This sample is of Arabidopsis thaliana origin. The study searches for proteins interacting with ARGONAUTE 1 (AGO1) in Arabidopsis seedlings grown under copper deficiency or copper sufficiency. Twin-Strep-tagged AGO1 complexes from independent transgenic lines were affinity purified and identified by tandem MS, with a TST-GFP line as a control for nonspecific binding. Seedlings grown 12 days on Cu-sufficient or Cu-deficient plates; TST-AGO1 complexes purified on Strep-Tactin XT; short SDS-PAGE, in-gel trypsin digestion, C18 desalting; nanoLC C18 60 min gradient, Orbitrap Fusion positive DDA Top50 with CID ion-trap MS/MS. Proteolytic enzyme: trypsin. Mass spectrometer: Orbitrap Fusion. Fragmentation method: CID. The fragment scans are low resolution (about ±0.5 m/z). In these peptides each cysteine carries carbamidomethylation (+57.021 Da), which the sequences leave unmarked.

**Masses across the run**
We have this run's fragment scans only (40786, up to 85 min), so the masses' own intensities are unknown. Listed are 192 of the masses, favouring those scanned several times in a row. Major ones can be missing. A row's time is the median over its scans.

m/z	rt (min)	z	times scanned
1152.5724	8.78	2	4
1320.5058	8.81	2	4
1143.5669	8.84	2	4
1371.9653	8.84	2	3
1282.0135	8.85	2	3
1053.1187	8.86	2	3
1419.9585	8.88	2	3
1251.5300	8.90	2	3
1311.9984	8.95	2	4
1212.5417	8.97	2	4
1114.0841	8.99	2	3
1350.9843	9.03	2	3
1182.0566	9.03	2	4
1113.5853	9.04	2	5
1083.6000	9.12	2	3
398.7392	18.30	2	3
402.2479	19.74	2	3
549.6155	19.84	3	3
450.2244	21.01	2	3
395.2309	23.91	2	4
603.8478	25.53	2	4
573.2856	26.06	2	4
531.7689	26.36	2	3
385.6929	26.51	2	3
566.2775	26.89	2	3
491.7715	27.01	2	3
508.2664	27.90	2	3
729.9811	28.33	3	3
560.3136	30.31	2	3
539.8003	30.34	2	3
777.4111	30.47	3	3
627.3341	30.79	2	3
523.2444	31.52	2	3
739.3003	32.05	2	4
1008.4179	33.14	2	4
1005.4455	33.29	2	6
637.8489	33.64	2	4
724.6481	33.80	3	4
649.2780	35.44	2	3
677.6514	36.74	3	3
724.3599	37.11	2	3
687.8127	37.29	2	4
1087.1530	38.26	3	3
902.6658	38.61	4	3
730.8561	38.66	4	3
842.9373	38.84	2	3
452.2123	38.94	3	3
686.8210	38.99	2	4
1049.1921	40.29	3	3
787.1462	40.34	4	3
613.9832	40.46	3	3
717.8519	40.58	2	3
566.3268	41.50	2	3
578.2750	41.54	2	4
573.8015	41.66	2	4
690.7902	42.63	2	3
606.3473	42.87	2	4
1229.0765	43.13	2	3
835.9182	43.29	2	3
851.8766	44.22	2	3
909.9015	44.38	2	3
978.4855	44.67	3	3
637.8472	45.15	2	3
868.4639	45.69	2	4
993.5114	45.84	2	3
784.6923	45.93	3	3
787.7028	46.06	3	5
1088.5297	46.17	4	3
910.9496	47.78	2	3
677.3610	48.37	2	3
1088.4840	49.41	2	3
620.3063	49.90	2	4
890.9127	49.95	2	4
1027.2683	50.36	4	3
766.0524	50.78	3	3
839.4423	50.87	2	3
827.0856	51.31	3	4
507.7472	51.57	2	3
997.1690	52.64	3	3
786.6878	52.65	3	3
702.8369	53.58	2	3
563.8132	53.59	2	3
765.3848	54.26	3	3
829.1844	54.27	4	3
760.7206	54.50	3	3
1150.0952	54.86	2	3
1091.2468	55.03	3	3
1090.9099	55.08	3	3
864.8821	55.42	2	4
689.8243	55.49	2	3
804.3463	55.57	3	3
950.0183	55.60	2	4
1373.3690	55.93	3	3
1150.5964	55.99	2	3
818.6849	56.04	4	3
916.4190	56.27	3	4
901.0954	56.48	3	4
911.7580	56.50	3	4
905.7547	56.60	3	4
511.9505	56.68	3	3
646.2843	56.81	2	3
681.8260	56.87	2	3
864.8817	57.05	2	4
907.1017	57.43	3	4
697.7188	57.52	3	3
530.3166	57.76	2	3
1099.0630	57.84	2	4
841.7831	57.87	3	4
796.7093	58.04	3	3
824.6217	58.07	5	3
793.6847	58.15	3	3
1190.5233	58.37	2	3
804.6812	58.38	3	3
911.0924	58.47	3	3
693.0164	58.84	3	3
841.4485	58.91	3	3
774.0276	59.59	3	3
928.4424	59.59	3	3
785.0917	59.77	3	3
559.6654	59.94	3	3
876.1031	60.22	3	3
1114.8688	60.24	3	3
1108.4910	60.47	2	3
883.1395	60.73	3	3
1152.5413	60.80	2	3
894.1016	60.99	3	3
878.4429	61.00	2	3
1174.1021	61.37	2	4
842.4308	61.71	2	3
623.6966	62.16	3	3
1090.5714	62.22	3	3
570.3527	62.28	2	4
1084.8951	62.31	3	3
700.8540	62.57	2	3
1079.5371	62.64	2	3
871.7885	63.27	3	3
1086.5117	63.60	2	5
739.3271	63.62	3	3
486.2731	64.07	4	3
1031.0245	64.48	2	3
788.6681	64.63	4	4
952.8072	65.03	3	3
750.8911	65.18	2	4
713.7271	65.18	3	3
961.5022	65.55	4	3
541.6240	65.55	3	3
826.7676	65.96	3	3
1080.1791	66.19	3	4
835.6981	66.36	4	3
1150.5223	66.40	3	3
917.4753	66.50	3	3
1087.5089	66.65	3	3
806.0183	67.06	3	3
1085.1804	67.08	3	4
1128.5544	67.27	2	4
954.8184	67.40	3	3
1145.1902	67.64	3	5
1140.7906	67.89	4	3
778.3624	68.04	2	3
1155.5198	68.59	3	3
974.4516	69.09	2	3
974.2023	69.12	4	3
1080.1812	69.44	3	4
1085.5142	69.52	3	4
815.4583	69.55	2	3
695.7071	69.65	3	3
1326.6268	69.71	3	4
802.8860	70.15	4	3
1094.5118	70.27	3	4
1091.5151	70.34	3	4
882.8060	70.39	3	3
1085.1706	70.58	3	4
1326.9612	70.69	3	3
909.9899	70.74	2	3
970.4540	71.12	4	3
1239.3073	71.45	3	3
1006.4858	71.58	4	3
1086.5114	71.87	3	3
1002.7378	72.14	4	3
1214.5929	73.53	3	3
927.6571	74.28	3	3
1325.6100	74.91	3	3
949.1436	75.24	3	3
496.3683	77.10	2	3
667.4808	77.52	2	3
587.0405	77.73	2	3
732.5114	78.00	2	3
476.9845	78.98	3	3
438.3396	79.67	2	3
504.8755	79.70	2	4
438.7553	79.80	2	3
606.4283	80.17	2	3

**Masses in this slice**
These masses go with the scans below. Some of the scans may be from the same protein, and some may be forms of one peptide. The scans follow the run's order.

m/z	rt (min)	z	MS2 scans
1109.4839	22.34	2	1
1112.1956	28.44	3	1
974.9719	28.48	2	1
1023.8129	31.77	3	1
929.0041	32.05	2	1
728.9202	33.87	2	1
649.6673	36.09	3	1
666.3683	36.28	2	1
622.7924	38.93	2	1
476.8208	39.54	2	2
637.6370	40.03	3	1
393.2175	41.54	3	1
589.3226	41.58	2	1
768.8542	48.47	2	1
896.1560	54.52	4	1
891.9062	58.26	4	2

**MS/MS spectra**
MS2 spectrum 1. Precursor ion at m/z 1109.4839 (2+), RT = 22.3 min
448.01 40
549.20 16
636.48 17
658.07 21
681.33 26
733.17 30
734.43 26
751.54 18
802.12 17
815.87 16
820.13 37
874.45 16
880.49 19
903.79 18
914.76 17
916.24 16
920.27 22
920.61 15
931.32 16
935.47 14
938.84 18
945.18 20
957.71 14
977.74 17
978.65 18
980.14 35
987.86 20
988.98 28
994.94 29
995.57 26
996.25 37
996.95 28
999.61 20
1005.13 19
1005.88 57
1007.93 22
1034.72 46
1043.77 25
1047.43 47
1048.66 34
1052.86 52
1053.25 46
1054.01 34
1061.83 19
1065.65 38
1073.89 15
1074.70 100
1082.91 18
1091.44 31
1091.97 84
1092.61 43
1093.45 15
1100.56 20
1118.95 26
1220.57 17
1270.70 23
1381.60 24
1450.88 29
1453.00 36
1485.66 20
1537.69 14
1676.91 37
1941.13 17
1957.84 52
Leading candidate: ENATQHSETVGEDSPSTADSR (near certain, 99%)
Source protein: Protein TIME FOR COFFEE (TIC, Q94KE2)
Assigned peaks: y4 448.01, y5 549.20, y7 733.17, y8 820.13, y9 935.47, y12 1220.57, y15 1537.69, y19++ 987.86, b6 681.33, b14 1485.66, y8-H2O 802.12, b9-H2O 980.14, precursor-H2O++ 1100.56

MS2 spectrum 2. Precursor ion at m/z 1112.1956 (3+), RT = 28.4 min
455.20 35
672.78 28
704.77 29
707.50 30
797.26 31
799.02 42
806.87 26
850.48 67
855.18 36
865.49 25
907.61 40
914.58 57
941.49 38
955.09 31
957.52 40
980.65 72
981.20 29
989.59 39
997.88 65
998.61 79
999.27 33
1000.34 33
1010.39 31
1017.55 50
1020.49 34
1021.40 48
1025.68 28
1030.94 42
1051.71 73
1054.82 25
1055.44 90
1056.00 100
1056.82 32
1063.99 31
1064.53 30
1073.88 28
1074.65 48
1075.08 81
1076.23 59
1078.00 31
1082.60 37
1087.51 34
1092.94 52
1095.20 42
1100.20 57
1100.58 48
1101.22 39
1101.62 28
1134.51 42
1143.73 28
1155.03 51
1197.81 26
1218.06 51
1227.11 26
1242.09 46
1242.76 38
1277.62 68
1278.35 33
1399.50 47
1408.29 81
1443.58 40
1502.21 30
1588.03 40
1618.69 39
Leading candidate: QHQQQLTGQMLQSHAPNNQNGSASTGSSAAQK (very likely, 90%)
Source protein: Protein TIME FOR COFFEE (TIC, Q94KE2)
Assigned peaks: y12 1051.71, y15++ 704.77, y17 1618.69, y20++ 957.52, y22++ 1078.00, y23++ 1143.73, y29+++ 981.20, y25-H2O++ 1227.11, b16++ or y10 907.61, y21++ or b18++ 1021.40

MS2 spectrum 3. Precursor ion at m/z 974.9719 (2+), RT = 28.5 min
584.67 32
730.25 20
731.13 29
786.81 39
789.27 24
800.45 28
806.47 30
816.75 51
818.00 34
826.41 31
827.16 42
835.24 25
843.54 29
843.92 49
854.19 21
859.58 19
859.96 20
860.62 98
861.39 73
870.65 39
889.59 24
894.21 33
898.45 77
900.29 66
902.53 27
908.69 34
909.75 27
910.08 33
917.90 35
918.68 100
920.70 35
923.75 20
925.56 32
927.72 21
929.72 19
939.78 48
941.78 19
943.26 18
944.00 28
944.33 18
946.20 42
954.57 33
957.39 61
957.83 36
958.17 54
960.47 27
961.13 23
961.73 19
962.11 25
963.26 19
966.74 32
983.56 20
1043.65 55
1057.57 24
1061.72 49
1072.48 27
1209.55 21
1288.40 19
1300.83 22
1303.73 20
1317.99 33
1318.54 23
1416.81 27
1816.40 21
Leading candidate: MPSTSKQEAAGNDLTEAAK (very likely, 90%)
Source protein: Protein TIME FOR COFFEE (TIC, Q94KE2)
Assigned peaks: y9 918.68, y13 1317.99, b8 889.59, b9 960.47, y8-H2O 843.54, b13-NH3 or y13-NH3 1300.83

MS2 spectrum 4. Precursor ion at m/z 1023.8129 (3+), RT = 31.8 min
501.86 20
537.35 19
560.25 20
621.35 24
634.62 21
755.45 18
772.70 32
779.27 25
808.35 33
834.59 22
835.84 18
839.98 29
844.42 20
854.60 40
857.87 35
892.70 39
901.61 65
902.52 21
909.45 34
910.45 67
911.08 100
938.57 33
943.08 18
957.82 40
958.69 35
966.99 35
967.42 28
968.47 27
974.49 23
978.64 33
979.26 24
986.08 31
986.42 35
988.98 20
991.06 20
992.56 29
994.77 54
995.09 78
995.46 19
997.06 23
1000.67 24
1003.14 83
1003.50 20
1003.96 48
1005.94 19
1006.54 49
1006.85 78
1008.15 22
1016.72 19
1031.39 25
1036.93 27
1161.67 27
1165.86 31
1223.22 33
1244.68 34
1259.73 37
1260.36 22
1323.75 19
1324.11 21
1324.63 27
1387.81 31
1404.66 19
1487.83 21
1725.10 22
Leading candidate: M[+15.9949]NYGASLEDGKSGSIGGAATANNTPEEQRK (toss-up, 60%)
Source protein: Protein TIME FOR COFFEE (TIC, Q94KE2), if the peptide is right
Assigned peaks: y4 560.25, y15++ 772.70, y21++ 1036.93, y25+++ 839.98, y28++ 1404.66, b9-H2O 979.26

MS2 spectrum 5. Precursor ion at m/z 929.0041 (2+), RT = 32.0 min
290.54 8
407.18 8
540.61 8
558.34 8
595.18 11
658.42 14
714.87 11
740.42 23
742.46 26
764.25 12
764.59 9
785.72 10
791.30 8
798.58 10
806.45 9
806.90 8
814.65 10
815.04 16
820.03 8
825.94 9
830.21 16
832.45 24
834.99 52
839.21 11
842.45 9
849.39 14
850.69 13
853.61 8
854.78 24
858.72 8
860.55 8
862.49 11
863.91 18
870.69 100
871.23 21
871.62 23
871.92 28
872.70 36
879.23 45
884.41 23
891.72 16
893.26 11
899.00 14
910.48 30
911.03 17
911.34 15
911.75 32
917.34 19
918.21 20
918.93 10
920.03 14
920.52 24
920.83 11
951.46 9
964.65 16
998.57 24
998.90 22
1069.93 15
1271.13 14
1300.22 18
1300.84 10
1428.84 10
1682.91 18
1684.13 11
Leading candidate: VTEVETEAKPLLKEDR (near certain, 99%)
Source protein: Protein TIME FOR COFFEE (TIC, Q94KE2)
Assigned peaks: y2 290.54, y7 870.69, y8 998.57, y9 1069.93, y12 1428.84, y13++ 764.59, b5 558.34, b15 1682.91, y7-NH3 853.61, y14-H2O++ 820.03, b5-H2O 540.61, precursor-H2O++ 920.03

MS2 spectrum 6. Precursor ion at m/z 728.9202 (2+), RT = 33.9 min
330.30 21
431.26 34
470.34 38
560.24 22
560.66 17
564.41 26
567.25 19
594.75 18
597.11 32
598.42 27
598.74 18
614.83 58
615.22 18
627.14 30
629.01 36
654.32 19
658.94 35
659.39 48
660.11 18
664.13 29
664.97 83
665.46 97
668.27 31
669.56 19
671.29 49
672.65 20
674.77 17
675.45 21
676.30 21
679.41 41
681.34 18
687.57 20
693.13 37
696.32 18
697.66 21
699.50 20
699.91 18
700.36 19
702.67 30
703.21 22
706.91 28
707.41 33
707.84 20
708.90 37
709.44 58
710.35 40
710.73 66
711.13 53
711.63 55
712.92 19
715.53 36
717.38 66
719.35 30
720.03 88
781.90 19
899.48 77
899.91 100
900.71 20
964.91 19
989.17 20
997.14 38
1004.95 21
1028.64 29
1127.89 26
Against scan 5, the neutral mass is about 400.17 Da lighter. Moved by the same mass, divided by the ion's charge: that scan's y7 to 470.34 (y4 here), y8 to 598.42 (y5 here), y9 to 669.56 (y6 here), y12 to 1028.64 (y9 here), y13++ to 564.41 (y10++ here).
Leading candidate: VTEVETEAKPLLK (near certain, 99%)
Source protein: Protein TIME FOR COFFEE (TIC, Q94KE2)
Assigned peaks: y4 470.34, y5 598.42, y6 669.56, y8 899.48, y9 1028.64, y10 1127.89, y10++ 564.41, y11++ 629.01, y12++ 679.41, b3 330.30, b6 659.39, precursor-H2O++ 720.03

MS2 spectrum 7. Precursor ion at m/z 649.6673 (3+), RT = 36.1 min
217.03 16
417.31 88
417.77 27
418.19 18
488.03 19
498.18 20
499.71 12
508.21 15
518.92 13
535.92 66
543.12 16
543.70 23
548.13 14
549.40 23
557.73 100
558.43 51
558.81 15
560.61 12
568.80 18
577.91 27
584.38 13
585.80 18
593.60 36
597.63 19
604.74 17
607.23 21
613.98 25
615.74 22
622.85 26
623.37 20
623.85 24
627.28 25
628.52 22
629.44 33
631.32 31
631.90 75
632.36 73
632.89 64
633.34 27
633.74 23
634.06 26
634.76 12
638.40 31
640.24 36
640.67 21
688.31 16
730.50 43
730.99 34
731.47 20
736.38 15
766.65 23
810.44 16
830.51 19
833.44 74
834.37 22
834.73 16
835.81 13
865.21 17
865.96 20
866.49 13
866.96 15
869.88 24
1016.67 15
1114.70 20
Leading candidate: SEAEAPSKSQVPFSNQLK (very likely, 90%)
Source protein: Protein TIME FOR COFFEE (TIC, Q94KE2)
Assigned peaks: y6 736.38, y7 833.44, y11++ 638.40, y13++ 730.50, y15++ 830.51, y16++ 865.96, y16+++ 577.91, b2 217.03, b5 488.03, b10++ 508.21, b11 1114.70, b11++ 557.73, b4 or y7++ 417.31, y7 M+1 834.37

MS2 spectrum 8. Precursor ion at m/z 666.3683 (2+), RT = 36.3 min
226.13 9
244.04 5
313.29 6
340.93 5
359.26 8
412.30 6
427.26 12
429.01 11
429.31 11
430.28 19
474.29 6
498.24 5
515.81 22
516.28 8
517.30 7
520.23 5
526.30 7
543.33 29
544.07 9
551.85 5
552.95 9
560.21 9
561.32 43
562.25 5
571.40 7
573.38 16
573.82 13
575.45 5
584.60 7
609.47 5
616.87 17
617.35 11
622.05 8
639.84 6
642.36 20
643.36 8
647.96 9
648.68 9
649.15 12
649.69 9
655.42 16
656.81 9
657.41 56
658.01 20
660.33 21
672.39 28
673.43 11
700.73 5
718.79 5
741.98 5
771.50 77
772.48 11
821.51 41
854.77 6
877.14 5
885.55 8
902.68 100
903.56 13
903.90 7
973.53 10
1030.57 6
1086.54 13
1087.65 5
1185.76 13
Leading candidate: VSDKMVPSELVK (near certain, 99%)
Source protein: Phospho-2-dehydro-3-deoxyheptonate aldolase 2, chloroplastic (DHS2, Q00218)
Assigned peaks: y3 359.26, y5 575.45, y6 672.39, y7 771.50, y8 902.68, y9 1030.57, y9++ 515.81, y10++ 573.38, y11++ 616.87, b4 430.28, b5 561.32, b6 660.33, b9 973.53, b10 1086.54, b11 1185.76, y6-NH3 655.42, y8-NH3 885.55, b4-H2O 412.30, b5-H2O 543.33, b6-H2O 642.36, precursor-H2O++ 657.41, b5 M+1 562.25, y6 M+1 673.43, y7 M+1 772.48, y8 M+1 903.56, b10 M+1 1087.65

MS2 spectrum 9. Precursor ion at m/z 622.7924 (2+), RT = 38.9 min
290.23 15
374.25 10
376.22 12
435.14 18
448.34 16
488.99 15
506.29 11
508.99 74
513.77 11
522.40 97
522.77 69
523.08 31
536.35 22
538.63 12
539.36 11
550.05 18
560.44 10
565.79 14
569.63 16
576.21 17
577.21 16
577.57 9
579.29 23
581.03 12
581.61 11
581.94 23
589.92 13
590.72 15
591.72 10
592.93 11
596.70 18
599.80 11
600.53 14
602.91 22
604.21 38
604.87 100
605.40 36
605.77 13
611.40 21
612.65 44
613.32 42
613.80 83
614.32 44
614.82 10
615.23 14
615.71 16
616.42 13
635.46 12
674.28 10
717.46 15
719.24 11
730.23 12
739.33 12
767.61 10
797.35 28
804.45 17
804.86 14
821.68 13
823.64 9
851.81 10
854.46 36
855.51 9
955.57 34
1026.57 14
Leading candidate: AFATGGYAAMQ[+0.9840]R (very likely, 95%)
Source protein: Phospho-2-dehydro-3-deoxyheptonate aldolase 2, chloroplastic (DHS2, Q00218)
Assigned peaks: y3 435.14, y4 506.29, y7 797.35, y8 854.46, y9 955.57, y10 1026.57, y10++ 513.77, b3 290.23, b5 448.34, b8 739.33, precursor-H2O++ 613.80, y8 M+1 855.51

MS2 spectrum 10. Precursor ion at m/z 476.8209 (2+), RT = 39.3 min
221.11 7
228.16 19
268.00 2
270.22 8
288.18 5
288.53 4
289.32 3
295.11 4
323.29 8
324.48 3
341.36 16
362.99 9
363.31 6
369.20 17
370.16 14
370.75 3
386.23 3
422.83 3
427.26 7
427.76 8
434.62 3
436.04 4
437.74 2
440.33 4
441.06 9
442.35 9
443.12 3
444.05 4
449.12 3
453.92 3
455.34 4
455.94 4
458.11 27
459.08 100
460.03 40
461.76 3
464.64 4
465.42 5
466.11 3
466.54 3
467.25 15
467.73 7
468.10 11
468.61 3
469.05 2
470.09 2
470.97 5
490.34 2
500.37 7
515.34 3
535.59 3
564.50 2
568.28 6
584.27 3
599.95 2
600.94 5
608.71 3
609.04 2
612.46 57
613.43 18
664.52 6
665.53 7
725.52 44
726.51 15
Leading candidate: VKLPNLIR (near certain, 99%)
Source protein: Phospho-2-dehydro-3-deoxyheptonate aldolase 2, chloroplastic (DHS2, Q00218)
Assigned peaks: y2 288.18, y4 515.34, y5 612.46, y6 725.52, b2 228.16, b3 341.36, b6 665.53, y2-H2O 270.22, b3-H2O 323.29, y5 M+1 613.43, y6 M+1 726.51

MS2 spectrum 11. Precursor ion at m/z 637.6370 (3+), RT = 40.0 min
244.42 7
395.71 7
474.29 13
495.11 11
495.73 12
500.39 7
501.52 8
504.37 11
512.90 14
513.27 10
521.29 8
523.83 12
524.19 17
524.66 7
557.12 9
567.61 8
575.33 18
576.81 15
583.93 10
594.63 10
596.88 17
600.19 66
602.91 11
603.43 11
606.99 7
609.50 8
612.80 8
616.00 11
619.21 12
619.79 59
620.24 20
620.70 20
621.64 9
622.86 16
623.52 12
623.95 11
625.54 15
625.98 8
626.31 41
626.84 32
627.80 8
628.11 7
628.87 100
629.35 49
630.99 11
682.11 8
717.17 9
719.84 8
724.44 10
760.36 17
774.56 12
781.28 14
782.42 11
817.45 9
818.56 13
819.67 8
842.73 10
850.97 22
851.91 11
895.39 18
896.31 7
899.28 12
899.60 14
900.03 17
Leading candidate: LPSYRGDNINGDAFDEK (near certain, 99%)
Source protein: Phospho-2-dehydro-3-deoxyheptonate aldolase 2, chloroplastic (DHS2, Q00218)
Assigned peaks: y6 724.44, y7 781.28, y8 895.39, y11++ 619.21, y15++ 850.97, y16++ 899.60, y16+++ 600.19, b15++ 818.56, y4-NH3 521.29, y8 M+1 896.31

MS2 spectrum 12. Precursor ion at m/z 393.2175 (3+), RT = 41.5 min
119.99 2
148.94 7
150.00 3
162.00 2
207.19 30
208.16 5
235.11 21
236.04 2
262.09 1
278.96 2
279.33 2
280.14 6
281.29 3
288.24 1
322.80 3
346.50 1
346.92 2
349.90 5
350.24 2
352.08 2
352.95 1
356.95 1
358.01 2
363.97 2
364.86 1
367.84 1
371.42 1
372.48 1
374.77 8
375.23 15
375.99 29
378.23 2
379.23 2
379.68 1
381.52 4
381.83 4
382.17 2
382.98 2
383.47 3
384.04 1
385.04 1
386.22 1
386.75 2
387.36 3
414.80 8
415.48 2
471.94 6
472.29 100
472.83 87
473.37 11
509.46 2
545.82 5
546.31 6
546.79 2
Leading candidate: SFDAIRAELR (near certain, 99%)
Source protein: Phospho-2-dehydro-3-deoxyheptonate aldolase 2, chloroplastic (DHS2, Q00218)
Assigned peaks: y5++ 322.80, y6++ 379.23, y7++ 414.80, y8++ 472.29, y9++ 545.82, b2 235.11, a2 207.19

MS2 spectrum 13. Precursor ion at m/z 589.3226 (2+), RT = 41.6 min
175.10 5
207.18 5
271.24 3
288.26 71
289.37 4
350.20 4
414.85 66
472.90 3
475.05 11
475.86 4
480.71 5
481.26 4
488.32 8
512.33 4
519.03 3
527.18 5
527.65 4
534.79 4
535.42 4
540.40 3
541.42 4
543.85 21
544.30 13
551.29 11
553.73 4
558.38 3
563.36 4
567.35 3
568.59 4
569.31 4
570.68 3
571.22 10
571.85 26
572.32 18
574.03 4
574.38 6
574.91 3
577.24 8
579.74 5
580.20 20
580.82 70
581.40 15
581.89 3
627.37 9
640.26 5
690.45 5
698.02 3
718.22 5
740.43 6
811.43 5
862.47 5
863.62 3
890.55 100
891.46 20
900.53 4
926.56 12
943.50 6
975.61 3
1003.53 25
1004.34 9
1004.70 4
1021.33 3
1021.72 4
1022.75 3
Leading candidate: SFDAIRAELR (near certain, 98%)
Source protein: Phospho-2-dehydro-3-deoxyheptonate aldolase 2, chloroplastic (DHS2, Q00218)
Assigned peaks: y1 175.10, y2 288.26, y4 488.32, y7++ 414.85, y8 943.50, b3 350.20, b6 690.45, b8 890.55, b9 1003.53, y2-NH3 271.24, y5-NH3 627.37, y6-NH3 740.43, y8-NH3 926.56, a2 207.18, a8 862.47, precursor-H2O++ 580.20, b8 M+1 891.46, b9 M+1 1004.34

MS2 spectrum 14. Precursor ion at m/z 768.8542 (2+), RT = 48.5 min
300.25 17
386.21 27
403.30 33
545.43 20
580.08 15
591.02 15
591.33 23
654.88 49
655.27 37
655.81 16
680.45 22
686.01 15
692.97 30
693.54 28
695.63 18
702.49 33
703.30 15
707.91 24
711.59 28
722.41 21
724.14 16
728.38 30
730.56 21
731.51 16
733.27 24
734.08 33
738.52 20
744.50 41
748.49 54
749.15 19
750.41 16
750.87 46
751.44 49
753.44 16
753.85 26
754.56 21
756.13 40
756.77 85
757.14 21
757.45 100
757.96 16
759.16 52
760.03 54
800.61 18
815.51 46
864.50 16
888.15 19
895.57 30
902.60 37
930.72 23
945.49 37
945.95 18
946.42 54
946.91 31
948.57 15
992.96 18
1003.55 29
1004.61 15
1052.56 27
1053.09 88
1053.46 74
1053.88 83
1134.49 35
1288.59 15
Leading candidate: [-17.0265]-QGYQMMAAQAAQQK (very likely, 90%)
Source protein: Protein TIME FOR COFFEE (TIC, Q94KE2)
Assigned peaks: y3 403.30, y5 545.43, y7 744.50, y8 815.51, y9 946.42, b5 591.33, b6 722.41, b8 864.50, b11 1134.49, y3-NH3 386.21, precursor-H2O++ 760.03

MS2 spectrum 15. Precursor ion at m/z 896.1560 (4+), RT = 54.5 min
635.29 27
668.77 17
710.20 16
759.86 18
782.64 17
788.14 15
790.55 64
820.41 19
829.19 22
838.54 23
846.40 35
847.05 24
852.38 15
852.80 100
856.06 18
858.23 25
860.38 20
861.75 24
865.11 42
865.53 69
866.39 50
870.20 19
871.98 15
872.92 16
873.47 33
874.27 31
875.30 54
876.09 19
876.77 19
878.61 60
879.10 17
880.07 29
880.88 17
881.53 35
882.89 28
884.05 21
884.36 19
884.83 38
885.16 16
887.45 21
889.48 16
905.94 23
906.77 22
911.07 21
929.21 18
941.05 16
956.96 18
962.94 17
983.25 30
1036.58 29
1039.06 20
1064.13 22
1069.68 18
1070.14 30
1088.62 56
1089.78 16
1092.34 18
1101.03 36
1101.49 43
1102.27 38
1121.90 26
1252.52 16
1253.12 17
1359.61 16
Leading candidate: AFFDVHDQEGSFPGGVHLEM[+15.9949]TGQNVTECVGGSR selected as M+1 (toss-up, 40%)
Source protein: Phospho-2-dehydro-3-deoxyheptonate aldolase 2, chloroplastic (DHS2, Q00218), if the peptide is right
Assigned peaks: y6 635.29, y8 865.53, y21++ 1101.49

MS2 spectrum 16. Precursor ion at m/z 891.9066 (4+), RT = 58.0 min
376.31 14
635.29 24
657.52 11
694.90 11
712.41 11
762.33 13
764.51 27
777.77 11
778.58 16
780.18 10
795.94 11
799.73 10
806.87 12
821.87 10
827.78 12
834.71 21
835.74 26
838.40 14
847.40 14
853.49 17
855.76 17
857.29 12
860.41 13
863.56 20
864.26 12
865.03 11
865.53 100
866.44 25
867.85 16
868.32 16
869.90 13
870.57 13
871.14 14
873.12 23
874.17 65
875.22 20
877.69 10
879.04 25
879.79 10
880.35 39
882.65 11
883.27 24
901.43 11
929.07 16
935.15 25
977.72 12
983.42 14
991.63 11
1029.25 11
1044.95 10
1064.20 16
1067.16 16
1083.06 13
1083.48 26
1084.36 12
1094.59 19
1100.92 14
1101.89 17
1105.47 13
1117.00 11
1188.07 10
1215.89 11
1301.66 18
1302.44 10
Leading candidate: AFFDVHDQEGSFPGGVHLEMTGQNVTECVGGSR (very likely, 90%)
Source protein: Phospho-2-dehydro-3-deoxyheptonate aldolase 2, chloroplastic (DHS2, Q00218)
Assigned peaks: y4 376.31, y6 635.29, y7 764.51, y8 865.53, y20++ 1044.95, y8 M+1 866.44

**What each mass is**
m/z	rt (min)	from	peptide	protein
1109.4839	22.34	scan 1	ENATQHSETVGEDSPSTADSR	TIC
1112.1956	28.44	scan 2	QHQQQLTGQMLQSHAPNNQNGSASTGSSAAQK	TIC
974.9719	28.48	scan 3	MPSTSKQEAAGNDLTEAAK	TIC
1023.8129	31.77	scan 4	M[+15.9949]NYGASLEDGKSGSIGGAATANNTPEEQRK (uncertain)	TIC, if the peptide is right
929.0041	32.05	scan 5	VTEVETEAKPLLKEDR	TIC
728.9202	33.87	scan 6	VTEVETEAKPLLK	TIC
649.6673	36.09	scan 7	SEAEAPSKSQVPFSNQLK	TIC
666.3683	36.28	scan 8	VSDKMVPSELVK	DHS2
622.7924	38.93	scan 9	AFATGGYAAMQ[+0.9840]R	DHS2
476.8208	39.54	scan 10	VKLPNLIR	DHS2
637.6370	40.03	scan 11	LPSYRGDNINGDAFDEK	DHS2
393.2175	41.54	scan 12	SFDAIRAELR	DHS2
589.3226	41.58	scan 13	SFDAIRAELR	DHS2
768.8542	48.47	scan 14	[-17.0265]-QGYQMMAAQAAQQK	TIC
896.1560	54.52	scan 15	AFFDVHDQEGSFPGGVHLEM[+15.9949]TGQNVTECVGGSR selected as M+1 (only a guess)	DHS2, if the peptide is right
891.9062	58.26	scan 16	AFFDVHDQEGSFPGGVHLEMTGQNVTECVGGSR	DHS2

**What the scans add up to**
- Scans 1, 2, 3, 5, 6, 7 and 14: 7 peptides of Protein TIME FOR COFFEE (TIC, Q94KE2). These scans cover residues 322-340, 403-420, 520-535, 879-910, 949-969 and 1068-1081 of its 1550 residues. Scan 4 may belong here too.
- Scans 8, 9, 10, 11, 12, 13 and 16: 6 peptides of Phospho-2-dehydro-3-deoxyheptonate aldolase 2, chloroplastic (DHS2, Q00218). These scans cover residues 176-192, 217-228, 338-349, 376-383 and 414-456 of its 507 residues. Scan 15 may belong here too.